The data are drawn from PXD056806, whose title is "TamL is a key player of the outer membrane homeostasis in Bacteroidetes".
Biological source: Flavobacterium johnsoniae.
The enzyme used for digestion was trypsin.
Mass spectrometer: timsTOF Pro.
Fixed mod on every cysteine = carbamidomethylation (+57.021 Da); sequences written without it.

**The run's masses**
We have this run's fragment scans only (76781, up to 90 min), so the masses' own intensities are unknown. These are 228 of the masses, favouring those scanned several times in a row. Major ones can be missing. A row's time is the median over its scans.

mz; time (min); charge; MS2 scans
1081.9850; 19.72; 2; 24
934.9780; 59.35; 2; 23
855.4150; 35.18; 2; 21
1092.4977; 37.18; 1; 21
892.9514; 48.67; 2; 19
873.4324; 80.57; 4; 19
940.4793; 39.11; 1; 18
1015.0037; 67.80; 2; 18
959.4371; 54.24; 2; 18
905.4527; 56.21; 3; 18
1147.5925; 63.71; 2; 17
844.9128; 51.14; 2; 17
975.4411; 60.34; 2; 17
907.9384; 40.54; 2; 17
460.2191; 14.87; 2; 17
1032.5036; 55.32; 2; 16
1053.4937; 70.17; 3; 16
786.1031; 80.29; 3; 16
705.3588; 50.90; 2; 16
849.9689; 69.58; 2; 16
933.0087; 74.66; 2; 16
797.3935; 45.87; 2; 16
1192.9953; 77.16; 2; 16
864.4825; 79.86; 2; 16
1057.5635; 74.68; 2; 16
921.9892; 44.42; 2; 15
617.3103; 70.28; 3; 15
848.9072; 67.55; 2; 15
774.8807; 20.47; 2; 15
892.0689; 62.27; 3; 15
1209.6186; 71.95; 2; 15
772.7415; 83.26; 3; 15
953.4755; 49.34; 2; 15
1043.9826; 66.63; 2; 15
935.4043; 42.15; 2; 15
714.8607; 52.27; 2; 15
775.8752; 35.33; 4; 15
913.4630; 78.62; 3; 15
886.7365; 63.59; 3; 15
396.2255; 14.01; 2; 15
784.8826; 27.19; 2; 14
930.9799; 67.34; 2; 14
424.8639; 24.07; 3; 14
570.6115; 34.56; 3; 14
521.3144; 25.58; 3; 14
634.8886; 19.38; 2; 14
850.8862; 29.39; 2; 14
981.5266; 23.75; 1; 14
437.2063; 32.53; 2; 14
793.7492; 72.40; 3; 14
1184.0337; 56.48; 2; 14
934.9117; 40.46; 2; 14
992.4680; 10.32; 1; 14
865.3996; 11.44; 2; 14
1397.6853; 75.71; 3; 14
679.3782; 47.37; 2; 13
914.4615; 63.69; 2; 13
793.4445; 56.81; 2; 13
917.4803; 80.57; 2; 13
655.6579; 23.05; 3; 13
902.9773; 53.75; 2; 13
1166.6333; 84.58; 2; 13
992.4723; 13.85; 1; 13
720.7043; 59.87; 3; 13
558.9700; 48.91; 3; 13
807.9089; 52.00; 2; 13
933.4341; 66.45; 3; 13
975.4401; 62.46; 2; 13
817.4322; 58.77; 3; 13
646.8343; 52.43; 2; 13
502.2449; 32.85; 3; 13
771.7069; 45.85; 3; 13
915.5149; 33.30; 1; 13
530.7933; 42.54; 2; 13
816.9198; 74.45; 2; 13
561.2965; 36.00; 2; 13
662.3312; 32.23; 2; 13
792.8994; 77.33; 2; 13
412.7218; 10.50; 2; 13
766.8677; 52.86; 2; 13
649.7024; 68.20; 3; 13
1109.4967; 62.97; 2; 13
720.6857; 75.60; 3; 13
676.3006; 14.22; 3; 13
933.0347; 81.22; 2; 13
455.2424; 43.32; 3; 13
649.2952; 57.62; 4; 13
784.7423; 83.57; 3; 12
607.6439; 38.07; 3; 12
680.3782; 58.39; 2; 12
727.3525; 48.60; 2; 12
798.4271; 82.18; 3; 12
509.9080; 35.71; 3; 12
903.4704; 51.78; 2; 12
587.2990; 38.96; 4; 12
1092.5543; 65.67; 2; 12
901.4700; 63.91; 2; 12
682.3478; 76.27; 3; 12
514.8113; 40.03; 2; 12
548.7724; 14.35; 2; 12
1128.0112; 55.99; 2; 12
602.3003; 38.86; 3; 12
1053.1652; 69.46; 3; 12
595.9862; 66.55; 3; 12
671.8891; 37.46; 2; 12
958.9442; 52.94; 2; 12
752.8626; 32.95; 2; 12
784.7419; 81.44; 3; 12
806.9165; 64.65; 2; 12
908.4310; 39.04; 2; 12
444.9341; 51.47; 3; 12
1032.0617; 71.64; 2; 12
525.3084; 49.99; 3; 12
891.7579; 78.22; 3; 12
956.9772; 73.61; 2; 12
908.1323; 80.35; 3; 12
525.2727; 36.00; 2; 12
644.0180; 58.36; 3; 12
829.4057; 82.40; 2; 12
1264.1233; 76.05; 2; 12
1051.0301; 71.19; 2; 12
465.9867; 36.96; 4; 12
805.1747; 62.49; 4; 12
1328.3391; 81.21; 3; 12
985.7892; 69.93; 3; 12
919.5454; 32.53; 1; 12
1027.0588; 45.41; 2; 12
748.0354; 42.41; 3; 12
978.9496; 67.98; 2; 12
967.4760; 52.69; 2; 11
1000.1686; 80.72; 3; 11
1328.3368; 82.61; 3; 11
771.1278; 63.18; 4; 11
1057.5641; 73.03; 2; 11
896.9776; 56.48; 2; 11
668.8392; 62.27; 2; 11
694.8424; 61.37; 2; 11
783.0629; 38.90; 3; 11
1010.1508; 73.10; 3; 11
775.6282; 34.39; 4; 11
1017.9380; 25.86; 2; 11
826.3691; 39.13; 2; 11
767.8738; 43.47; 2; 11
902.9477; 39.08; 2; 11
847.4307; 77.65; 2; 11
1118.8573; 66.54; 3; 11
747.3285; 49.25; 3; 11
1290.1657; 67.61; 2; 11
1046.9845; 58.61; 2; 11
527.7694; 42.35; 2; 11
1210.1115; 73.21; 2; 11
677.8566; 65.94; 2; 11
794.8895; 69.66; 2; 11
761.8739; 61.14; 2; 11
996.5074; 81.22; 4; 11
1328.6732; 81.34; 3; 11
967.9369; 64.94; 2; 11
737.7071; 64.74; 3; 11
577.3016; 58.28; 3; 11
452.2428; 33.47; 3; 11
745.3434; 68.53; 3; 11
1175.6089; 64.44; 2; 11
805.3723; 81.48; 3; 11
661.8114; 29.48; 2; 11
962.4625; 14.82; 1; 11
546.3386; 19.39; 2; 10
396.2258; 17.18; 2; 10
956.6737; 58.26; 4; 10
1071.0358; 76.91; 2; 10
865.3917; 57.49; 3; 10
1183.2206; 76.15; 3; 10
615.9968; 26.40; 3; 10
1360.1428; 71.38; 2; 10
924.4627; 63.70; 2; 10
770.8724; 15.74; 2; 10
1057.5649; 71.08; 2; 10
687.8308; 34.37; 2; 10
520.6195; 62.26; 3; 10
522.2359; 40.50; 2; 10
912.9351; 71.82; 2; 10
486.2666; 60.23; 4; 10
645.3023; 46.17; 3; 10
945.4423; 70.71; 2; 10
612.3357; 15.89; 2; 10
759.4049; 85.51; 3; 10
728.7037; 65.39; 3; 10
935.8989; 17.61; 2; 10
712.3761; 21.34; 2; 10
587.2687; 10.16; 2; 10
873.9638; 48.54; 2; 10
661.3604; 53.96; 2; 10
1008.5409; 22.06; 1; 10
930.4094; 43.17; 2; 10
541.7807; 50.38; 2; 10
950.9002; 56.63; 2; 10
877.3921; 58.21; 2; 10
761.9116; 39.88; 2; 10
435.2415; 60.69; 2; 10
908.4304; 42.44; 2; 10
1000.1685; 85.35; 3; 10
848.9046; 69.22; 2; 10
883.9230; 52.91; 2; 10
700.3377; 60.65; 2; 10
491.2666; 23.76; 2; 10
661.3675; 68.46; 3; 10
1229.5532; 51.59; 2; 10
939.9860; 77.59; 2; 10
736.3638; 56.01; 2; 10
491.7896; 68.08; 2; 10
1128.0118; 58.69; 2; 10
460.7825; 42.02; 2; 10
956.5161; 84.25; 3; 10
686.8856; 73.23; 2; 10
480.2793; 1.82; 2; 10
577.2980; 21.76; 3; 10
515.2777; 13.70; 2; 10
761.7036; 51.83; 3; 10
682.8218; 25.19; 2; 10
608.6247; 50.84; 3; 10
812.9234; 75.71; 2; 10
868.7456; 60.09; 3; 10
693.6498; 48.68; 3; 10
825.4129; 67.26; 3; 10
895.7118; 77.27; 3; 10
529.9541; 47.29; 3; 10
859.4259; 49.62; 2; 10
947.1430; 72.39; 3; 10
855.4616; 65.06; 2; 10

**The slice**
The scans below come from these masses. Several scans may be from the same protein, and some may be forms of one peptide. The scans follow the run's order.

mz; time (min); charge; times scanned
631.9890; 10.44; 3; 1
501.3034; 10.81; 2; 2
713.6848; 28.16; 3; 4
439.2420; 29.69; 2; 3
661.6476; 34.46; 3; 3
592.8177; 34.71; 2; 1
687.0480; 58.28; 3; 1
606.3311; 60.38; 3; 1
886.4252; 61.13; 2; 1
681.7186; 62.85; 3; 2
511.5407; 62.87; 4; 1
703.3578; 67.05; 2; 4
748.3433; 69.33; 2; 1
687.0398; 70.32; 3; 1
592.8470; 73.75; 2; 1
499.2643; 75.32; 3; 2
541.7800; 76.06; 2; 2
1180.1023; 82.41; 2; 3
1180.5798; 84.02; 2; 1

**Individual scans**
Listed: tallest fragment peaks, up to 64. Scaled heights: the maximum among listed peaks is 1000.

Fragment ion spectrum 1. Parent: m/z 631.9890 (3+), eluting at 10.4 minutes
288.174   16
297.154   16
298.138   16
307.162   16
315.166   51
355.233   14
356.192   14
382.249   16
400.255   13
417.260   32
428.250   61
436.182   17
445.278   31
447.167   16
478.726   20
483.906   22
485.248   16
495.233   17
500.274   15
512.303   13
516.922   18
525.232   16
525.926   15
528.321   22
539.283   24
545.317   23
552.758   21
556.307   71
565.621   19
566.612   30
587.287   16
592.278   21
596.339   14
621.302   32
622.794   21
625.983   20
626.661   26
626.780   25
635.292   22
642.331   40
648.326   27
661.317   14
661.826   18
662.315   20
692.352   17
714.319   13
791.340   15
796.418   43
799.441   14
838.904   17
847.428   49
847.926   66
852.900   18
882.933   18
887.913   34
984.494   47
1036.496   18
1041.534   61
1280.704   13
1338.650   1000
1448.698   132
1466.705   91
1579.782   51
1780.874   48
Plausible peptides:
- LSNLQPAEGSTHNQNKR, 0.99
Source protein: Large ribosomal subunit protein uL15 (rplO, A5FN02)
Explained peaks: 1338.650 = y12, 1448.698 = y13-H2O, 1466.705 = y13, 556.307 = b5, 847.926 = y15++ isotope, 428.250 = b4, 1041.534 = y9, 315.166 = b3, 1579.782 = y14, 847.428 = y15++, 1780.874 = y16, 984.494 = y8, 796.418 = y6, 642.331 = y5-NH3, 621.302 = y11++, 417.260 = y3, 539.283 = b5-NH3, 545.317 = y4, 625.983 = p-H2O+++, 838.904 = y15-NH3++, 298.138 = b3-NH3, 297.154 = b3-H2O, 485.248 = internal NQNK, 661.317 = y12-NH3++, 356.192 = internal NLQ, 400.255 = a4

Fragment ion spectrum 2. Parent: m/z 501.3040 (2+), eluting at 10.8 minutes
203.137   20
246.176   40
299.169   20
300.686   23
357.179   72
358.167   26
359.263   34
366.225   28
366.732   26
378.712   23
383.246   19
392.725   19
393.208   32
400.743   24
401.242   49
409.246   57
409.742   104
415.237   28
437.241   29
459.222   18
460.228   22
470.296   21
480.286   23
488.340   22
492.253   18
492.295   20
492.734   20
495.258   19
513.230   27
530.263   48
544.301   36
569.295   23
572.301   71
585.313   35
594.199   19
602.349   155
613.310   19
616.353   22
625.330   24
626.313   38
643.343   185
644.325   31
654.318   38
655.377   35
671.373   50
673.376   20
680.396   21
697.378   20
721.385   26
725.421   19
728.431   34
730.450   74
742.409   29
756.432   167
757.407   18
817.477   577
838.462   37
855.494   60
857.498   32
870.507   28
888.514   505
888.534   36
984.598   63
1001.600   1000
Plausible peptides:
- LASKNEIVK, 0.99
Source protein: Large ribosomal subunit protein uL15 (rplO, A5FN02)
Explained peaks: 1001.600 = p, 817.477 = y7, 888.514 = y8, 643.343 = b6, 756.432 = b7, 602.349 = y5, 730.450 = y6, 357.179 = internal NEI, 855.494 = b8, 409.246 = y7++, 626.313 = b6-NH3, 838.462 = b8-NH3, 585.313 = y5-NH3, 359.263 = y3, 728.431 = a7, 870.507 = y8-H2O, 625.330 = b6-H2O, 378.712 = b7++, 470.296 = y4-H2O, 492.295 = p-H2O++, 459.222 = internal SKNE

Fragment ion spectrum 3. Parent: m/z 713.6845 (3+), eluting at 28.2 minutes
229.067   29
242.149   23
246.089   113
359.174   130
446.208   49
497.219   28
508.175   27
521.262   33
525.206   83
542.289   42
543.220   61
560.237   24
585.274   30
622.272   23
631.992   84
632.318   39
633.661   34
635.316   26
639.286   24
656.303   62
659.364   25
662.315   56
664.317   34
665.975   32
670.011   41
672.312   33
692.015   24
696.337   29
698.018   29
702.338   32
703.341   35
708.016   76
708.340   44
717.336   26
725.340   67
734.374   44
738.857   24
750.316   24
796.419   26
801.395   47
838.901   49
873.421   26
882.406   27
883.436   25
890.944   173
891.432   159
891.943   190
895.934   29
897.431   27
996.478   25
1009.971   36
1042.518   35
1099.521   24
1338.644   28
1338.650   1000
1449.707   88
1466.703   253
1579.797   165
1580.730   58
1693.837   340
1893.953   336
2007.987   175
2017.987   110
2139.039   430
Compared with scan 1, this peptide measures about 245.09 Da heavier. Recurring here: scan 1's y6, y12, y13 and y14. Moved by the same mass: scan 1's b5 to 801.395 (b7 here).
Plausible peptides:
- MNLSNLQPAEGSTHNQNKR, 0.99
Source protein: Large ribosomal subunit protein uL15 (rplO, A5FN02)
Explained peaks: 1338.650 = y12, 2139.039 = p, 1693.837 = y15, 1893.953 = y17, 1466.703 = y13, 2007.987 = y18, 890.944 = y16++, 1579.797 = y14, 359.174 = b3, 246.089 = b2, 631.992 = y17+++, 708.016 = p-NH3+++, 725.340 = y13-NH3++, 656.303 = b6-NH3, 543.220 = b5-NH3, 446.208 = b4, 838.901 = y15-NH3++, 801.395 = b7, 521.262 = y9++, 229.067 = b2-NH3, 796.419 = y6, 659.364 = y5, 242.149 = internal LQ

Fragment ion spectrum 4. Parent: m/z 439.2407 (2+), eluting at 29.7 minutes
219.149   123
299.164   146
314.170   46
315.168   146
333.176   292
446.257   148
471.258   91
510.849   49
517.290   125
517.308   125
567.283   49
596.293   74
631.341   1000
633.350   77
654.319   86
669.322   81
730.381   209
Plausible peptides:
- FVNALEGK, 0.99
Source protein: P-type Zn(2+) transporter (SAMN05444388_104240, A0A1M5MP94)
Explained peaks: 631.341 = y6, 333.176 = y3, 446.257 = y4, 315.168 = y3-H2O, 517.290 = y5, 219.149 = a2, 314.170 = internal ALE

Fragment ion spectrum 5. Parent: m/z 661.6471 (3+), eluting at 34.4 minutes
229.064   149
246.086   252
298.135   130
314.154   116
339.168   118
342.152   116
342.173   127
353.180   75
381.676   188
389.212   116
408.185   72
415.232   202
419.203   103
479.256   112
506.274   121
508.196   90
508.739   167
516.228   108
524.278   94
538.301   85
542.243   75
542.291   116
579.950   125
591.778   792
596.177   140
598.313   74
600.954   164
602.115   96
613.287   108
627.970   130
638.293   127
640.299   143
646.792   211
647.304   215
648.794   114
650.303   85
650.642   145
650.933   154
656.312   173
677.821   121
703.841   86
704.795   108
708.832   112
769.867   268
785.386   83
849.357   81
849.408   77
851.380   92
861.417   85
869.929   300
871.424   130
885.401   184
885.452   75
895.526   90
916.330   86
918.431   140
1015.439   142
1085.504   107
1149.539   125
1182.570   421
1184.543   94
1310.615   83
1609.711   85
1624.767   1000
Plausible peptides:
- MNLSNLQPAEGSTHNQNK, 0.90
Source protein: Large ribosomal subunit protein uL15 (rplO, A5FN02)
Explained peaks: 1624.767 = y15, 591.778 = y11++, 1182.570 = y11, 246.086 = b2, 647.304 = y12-NH3++, 646.792 = y12-H2O++, 885.401 = y8, 656.312 = b6-NH3, 229.064 = b2-NH3, 342.152 = b3-NH3, 389.212 = y3, 1085.504 = y10, 703.841 = y13-NH3++, 1310.615 = y12, 542.243 = b5-H2O

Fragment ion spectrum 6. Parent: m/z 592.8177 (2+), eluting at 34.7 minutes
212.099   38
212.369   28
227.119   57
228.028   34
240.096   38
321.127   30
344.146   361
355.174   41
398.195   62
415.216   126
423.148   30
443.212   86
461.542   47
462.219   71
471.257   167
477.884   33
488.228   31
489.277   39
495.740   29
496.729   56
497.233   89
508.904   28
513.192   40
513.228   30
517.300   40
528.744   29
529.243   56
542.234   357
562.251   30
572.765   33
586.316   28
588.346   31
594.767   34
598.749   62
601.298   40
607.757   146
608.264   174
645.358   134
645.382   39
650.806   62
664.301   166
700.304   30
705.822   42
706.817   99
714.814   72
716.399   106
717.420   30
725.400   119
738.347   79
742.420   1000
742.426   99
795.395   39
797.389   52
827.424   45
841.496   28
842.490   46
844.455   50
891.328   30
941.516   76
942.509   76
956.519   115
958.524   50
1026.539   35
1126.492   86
Plausible peptides:
- VEDVPGVTVNR, 0.99
Source protein: acetyl-CoA C-acyltransferase (SAMN05444388_102311, A0A1M5IZT2)
Explained peaks: 742.420 = y7, 344.146 = b3, 415.216 = a4, 725.400 = y7-NH3, 956.519 = y9, 443.212 = b4, 489.277 = y4, 588.346 = y5, 841.496 = y8
Likely co-fragmented peptide: SDRELHGQCMITPQAQQEIK, 4+, precursor 593.04. Ions: 517.300 = y4, 601.298 = b5, 645.358 = y5, 738.347 = b6, 844.455 = y7

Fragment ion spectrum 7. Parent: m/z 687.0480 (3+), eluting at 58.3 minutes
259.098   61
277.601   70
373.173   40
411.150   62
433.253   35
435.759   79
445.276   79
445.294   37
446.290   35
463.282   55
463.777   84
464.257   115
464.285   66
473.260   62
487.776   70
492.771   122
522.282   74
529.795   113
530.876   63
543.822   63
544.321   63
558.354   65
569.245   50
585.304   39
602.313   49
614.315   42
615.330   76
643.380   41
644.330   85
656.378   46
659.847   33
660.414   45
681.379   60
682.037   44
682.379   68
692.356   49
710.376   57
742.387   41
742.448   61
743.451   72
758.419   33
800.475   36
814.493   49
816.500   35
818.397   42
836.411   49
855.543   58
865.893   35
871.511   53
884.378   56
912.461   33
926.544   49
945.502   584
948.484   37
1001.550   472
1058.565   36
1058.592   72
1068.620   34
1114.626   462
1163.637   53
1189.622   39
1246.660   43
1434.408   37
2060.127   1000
Plausible peptides:
- KKGDTVLAGMIN[Deamidated]GNTIAQVK, 0.85
Source protein: P-type Zn(2+) transporter (SAMN05444388_104240, A0A1M5MP94)
Explained peaks: 945.502 = y9, 1001.550 = b10, 1114.626 = b11, 492.771 = b10-NH3++, 464.257 = y9-H2O++, 529.795 = y10++, 435.759 = b9++, 445.276 = y4, 615.330 = b12++, 1058.592 = y10, 558.354 = y5, 473.260 = y9++, 742.448 = b7, 681.379 = p-NH3+++, 692.356 = b14-NH3++, 1246.660 = y12, 742.387 = b15-H2O++, 373.173 = internal GDTV, 1189.622 = y11, 948.484 = b19-NH3++

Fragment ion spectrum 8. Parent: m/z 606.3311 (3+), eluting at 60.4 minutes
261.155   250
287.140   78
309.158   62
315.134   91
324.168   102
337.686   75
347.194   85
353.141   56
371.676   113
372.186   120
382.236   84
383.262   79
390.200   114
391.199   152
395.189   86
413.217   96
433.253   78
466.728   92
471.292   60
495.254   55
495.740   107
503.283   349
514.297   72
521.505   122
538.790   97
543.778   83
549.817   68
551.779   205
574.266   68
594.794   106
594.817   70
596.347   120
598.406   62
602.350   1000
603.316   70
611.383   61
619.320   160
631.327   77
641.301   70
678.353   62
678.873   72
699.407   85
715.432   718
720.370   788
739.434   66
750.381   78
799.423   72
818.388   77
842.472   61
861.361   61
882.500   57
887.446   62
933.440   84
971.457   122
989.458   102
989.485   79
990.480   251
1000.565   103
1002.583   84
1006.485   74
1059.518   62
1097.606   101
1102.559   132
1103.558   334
Plausible peptides:
- IIEESKQGESLVLENK isolated at M+1, 0.85
Explained peaks: 602.350 = y5, 715.432 = y6, 503.283 = y4, 261.155 = y2, 372.186 = y3-H2O, 390.200 = y3

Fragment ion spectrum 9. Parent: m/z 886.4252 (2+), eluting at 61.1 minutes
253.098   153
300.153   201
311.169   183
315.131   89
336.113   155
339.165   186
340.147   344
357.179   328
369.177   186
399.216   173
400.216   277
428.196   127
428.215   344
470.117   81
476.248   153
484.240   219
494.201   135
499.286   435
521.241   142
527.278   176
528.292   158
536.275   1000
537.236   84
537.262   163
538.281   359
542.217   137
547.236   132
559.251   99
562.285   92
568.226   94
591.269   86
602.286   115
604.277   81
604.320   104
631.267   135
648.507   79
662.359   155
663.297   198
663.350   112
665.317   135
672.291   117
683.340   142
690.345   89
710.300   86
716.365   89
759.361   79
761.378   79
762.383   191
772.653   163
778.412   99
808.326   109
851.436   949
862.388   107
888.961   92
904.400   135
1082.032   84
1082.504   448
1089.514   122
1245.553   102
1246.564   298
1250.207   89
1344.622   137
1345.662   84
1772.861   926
Plausible peptides:
- IQDAVYACPAFPYEK, 0.99
Source protein: Pectinesterase (SAMN05444388_1073, A0A1M5QEV7)
Explained peaks: 536.275 = y4, 851.436 = y7, 1082.504 = y9, 499.286 = a5, 340.147 = b3-NH3, 428.215 = b4, 357.179 = b3, 400.216 = a4, 339.165 = b3-H2O, 527.278 = b5, 683.340 = y5, 1344.622 = y11, 665.317 = y5-H2O, 904.400 = b8-NH3, 1089.514 = b10, 1245.553 = y10, 315.131 = internal QDA, 690.345 = b6, 537.236 = internal FPYE, 761.378 = b7

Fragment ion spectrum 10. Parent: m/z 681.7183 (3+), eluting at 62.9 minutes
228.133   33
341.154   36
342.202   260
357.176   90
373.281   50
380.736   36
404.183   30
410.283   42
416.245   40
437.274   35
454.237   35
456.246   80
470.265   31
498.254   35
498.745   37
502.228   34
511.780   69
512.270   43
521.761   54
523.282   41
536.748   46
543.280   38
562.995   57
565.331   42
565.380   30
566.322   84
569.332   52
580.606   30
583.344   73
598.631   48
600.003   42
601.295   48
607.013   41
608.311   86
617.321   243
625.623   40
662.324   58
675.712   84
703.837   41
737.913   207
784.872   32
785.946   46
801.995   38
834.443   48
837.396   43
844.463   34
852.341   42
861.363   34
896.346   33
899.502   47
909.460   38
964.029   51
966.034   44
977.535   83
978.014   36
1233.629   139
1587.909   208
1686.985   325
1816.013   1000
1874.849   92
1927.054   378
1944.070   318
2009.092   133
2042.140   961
Plausible peptides:
- VQEVIIKPDFDKEEILK, 0.90
Source protein: P-type Zn(2+) transporter (SAMN05444388_104240, A0A1M5MP94)
Explained peaks: 1816.013 = y15, 1927.054 = y16-NH3, 1686.985 = y14, 1944.070 = y16, 342.202 = internal EVI, 617.321 = y10++, 1587.909 = y13, 737.913 = y12++, 1233.629 = y10, 357.176 = b3, 608.311 = y10-H2O++, 675.712 = p-H2O+++, 456.246 = b4, 562.995 = y14+++, 569.332 = b5, 964.029 = y16-NH3++, 373.281 = y3, 899.502 = y15-H2O++, 785.946 = y13-NH3++, 228.133 = b2, 470.265 = internal QEVI

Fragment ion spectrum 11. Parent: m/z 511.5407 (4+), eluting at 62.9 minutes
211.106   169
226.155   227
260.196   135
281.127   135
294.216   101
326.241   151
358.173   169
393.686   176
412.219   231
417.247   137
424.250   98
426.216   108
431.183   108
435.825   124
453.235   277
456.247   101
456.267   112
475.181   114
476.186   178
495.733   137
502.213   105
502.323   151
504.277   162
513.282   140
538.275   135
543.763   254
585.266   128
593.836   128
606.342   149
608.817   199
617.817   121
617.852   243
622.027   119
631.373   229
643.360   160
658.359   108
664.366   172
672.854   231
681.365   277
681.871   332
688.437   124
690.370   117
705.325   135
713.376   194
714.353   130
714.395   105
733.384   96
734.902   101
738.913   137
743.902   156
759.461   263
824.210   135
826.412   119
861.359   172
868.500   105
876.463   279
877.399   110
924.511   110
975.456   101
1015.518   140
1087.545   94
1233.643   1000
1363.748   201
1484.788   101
Plausible peptides:
- VQEVIIKPDFDKEEILK, 0.90
Source protein: P-type Zn(2+) transporter (SAMN05444388_104240, A0A1M5MP94)
Explained peaks: 1233.643 = y10, 681.871 = y11++ isotope, 681.365 = y11++, 759.461 = y6, 672.854 = y11-NH3++, 631.373 = y5, 608.817 = y10-NH3++, 211.106 = b2-NH3, 502.323 = y4, 260.196 = y2, 475.181 = internal PDFD, 502.213 = internal DKEE, 456.247 = b4

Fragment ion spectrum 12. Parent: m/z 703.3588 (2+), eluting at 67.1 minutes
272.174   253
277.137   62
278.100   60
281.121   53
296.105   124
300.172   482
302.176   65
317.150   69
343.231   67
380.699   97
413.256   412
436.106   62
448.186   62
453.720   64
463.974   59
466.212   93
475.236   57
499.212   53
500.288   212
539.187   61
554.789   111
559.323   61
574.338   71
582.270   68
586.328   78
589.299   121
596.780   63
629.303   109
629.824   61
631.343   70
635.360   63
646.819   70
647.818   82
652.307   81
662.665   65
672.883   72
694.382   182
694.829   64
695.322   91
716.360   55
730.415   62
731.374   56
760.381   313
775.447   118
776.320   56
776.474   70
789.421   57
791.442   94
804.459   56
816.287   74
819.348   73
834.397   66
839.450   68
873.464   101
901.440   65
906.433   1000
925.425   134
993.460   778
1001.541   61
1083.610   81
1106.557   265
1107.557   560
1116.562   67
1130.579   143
Plausible peptides:
- IWISPGYGLEDR, 0.99
Source protein: TPM domain-containing protein (Fjoh_1889, A5FIP4)
Explained peaks: 906.433 = y8, 993.460 = y9, 300.172 = b2, 413.256 = b3, 1106.557 = y10, 272.174 = a2, 500.288 = b4, 589.299 = y5, 646.819 = y11++, 453.720 = y8++

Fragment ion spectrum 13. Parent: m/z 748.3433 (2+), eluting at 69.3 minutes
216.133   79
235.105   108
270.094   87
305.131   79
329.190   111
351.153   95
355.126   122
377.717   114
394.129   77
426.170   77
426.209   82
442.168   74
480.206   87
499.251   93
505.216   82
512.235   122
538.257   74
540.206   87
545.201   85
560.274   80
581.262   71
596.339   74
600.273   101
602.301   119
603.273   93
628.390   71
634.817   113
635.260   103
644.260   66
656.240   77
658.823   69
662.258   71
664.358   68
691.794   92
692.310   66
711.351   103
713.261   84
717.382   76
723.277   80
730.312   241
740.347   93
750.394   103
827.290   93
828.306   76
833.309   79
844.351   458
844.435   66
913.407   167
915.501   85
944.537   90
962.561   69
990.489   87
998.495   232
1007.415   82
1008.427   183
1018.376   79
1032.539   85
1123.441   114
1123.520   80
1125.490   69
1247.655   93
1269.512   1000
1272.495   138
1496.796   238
Plausible peptides:
- LLFDYNMSSYDK, 0.99
Source protein: TonB-dependent receptor (Fjoh_2098, A5FI41)
Explained peaks: 1269.512 = y10, 844.351 = y7, 730.312 = y6, 512.235 = y4, 635.260 = y10++, 691.794 = y11++, 540.206 = internal FDYN, 1007.415 = y8, 426.170 = internal FDY, 581.262 = y5-H2O

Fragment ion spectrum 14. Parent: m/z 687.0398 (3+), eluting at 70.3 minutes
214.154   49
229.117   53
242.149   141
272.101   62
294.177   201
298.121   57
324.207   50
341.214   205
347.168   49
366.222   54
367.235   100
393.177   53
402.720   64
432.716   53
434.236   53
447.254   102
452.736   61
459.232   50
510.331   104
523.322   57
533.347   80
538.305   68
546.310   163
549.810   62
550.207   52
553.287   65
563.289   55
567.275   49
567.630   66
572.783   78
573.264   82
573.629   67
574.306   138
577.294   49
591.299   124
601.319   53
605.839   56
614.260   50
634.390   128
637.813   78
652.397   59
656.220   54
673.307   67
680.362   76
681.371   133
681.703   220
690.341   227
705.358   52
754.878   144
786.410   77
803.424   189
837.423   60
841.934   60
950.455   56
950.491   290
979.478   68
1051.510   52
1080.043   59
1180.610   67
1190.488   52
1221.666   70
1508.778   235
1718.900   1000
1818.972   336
Plausible peptides:
- QIVPITVEQTFINEN[Deamidated]GKK, 0.80
Source protein: acetyl-CoA C-acyltransferase (SAMN05444388_102311, A0A1M5IZT2), if the peptide is right
Explained peaks: 1718.900 = y15, 950.491 = y8, 690.341 = y6, 681.703 = p-NH3+++ isotope, 341.214 = b3, 803.424 = y7, 754.878 = y13++, 242.149 = b2, 681.371 = p-NH3+++, 634.390 = b6-H2O, 447.254 = y4, 533.347 = b5-H2O, 673.307 = y6-NH3, 652.397 = b6, 229.117 = internal VE, 214.154 = a2

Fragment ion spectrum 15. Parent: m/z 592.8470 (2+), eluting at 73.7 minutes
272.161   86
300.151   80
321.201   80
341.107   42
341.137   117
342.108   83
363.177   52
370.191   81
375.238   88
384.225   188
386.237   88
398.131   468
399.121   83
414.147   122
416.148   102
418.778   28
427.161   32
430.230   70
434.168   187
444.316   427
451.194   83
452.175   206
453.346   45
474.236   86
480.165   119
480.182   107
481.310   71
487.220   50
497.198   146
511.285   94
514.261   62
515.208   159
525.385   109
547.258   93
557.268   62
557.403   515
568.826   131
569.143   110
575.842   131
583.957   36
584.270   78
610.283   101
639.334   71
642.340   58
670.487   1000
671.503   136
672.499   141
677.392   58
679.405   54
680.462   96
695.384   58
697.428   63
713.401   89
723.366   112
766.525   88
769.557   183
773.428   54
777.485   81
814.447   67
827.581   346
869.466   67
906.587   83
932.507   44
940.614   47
Plausible peptides:
- EDNGVLILLAK, 0.95
Source protein: TPM domain-containing protein (Fjoh_1889, A5FIP4)
Explained peaks: 670.487 = y6, 557.403 = y5, 398.131 = b4-H2O, 444.316 = y4, 384.225 = internal NGVL, 769.557 = y7, 515.208 = b5, 497.198 = b5-H2O, 723.366 = b7-H2O, 416.148 = b4, 610.283 = b6-H2O, 399.121 = b4-NH3, 940.614 = y9, 453.346 = internal LILL, 341.107 = b3-H2O

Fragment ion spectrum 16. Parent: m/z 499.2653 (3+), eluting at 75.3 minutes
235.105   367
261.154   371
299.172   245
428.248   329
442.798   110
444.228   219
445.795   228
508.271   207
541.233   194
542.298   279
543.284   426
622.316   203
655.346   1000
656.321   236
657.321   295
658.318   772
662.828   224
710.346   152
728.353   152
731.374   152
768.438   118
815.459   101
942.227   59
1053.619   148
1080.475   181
Plausible peptides:
- GLDKGADALFDVFK, 0.90
Source protein: TPM domain-containing protein (Fjoh_1889, A5FIP4)
Explained peaks: 655.346 = y5, 657.321 = b7, 542.298 = b6, 508.271 = y4, 710.346 = b8-H2O, 728.353 = b8, 768.438 = y6

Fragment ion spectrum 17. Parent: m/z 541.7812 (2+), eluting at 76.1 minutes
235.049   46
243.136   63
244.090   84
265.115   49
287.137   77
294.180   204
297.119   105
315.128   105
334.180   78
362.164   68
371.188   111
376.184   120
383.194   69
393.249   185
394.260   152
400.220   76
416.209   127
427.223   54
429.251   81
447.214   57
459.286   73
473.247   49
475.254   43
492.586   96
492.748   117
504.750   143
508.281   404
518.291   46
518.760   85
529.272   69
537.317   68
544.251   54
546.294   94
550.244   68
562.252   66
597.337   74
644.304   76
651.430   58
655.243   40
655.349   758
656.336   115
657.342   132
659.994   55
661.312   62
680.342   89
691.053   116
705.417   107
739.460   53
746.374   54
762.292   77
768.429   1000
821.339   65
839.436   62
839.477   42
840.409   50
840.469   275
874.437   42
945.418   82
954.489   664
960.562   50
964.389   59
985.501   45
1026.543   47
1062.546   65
Against scan 16, this peptide measures about 413.23 Da lighter. The peaks in common include scan 16's y4, y5 and y6. Moved by the same mass: scan 16's b7 to 244.090 (b3 here), b8 to 315.128 (b4 here).
Plausible peptides:
- GADALFDVFK, 0.99
Source protein: TPM domain-containing protein (Fjoh_1889, A5FIP4)
Explained peaks: 768.429 = y6, 655.349 = y5, 954.489 = y8, 508.281 = y4, 294.180 = y2, 393.249 = y3, 504.750 = y9-NH3++, 376.184 = internal LFD, 297.119 = b4-H2O, 315.128 = b4, 244.090 = b3, 475.254 = internal LFDV, 839.477 = y7

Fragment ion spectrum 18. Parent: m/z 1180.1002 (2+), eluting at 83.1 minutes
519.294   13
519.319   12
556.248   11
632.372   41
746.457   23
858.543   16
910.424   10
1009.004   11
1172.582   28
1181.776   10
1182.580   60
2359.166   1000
Plausible peptides:
- GGGGNSGSNGGGPSLMDVILLSSLGR, 0.60
Source protein: TPM domain-containing protein (Fjoh_1889, A5FIP4), if the peptide is right
Explained peaks: 2359.166 = p, 632.372 = y6, 858.543 = y8, 519.294 = y5, 1009.004 = y21++

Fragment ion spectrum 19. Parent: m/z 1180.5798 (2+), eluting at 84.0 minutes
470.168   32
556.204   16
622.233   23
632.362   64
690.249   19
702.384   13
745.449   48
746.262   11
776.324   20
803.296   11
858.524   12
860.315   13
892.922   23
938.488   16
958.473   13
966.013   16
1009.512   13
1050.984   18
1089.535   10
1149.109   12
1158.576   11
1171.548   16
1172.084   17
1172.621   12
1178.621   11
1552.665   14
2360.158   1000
Plausible peptides:
- GGGGNSGSN[Deamidated]GGGPSLMDVILLSSLGR, 0.90
Source protein: TPM domain-containing protein (Fjoh_1889, A5FIP4)
Explained peaks: 632.362 = y6, 745.449 = y7, 470.168 = b7-NH3, 1172.084 = p-NH3++, 556.204 = b8-H2O, 1171.548 = p-H2O++, 966.013 = y20++, 702.384 = y13++, 1009.512 = y21++, 860.315 = b12, 858.524 = y8, 746.262 = b10, 803.296 = b11

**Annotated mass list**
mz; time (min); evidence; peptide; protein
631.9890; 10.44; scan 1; LSNLQPAEGSTHNQNKR; rplO
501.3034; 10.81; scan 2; LASKNEIVK; rplO
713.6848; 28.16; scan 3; MNLSNLQPAEGSTHNQNKR; rplO
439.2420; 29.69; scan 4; FVNALEGK; P-type Zn(2+) transporter (A0A1M5MP94)
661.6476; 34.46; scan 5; MNLSNLQPAEGSTHNQNK; rplO
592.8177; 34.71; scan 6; VEDVPGVTVNR; acetyl-CoA C-acyltransferase (A0A1M5IZT2)
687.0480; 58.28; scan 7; KKGDTVLAGMIN[Deamidated]GNTIAQVK; P-type Zn(2+) transporter (A0A1M5MP94)
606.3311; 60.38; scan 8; IIEESKQGESLVLENK isolated at M+1; -
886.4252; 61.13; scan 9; IQDAVYACPAFPYEK; Pectinesterase (A0A1M5QEV7)
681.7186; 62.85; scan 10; VQEVIIKPDFDKEEILK; P-type Zn(2+) transporter (A0A1M5MP94)
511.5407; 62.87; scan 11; VQEVIIKPDFDKEEILK; P-type Zn(2+) transporter (A0A1M5MP94)
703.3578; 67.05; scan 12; IWISPGYGLEDR; TPM domain-containing protein (A5FIP4)
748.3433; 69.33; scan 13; LLFDYNMSSYDK; TonB-dependent receptor (A5FI41)
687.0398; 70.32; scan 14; QIVPITVEQTFINEN[Deamidated]GKK (uncertain); acetyl-CoA C-acyltransferase (A0A1M5IZT2), if the peptide is right
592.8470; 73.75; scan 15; EDNGVLILLAK; TPM domain-containing protein (A5FIP4)
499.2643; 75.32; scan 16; GLDKGADALFDVFK; TPM domain-containing protein (A5FIP4)
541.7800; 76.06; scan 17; GADALFDVFK; TPM domain-containing protein (A5FIP4)
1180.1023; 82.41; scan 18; GGGGNSGSNGGGPSLMDVILLSSLGR (uncertain); TPM domain-containing protein (A5FIP4), if the peptide is right
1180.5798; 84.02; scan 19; GGGGNSGSN[Deamidated]GGGPSLMDVILLSSLGR; TPM domain-containing protein (A5FIP4)

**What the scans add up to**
- Scans 1, 2, 3 and 5: 4 peptides of Large ribosomal subunit protein uL15 (rplO, A5FN02). These scans cover residues 1-19 and 106-114 of its 150 residues.
- Scans 4, 7, 10 and 11: 3 peptides of P-type Zn(2+) transporter (SAMN05444388_104240, A0A1M5MP94). These scans cover residues 225-244 and 377-401 of its 663 residues.
- Scans 12, 15, 16, 17 and 19: 5 peptides of TPM domain-containing protein (Fjoh_1889, A5FIP4). These scans cover residues 107-117, 122-133, 159-172 and 209-234 of its 272 residues. Scan 18 may belong here too.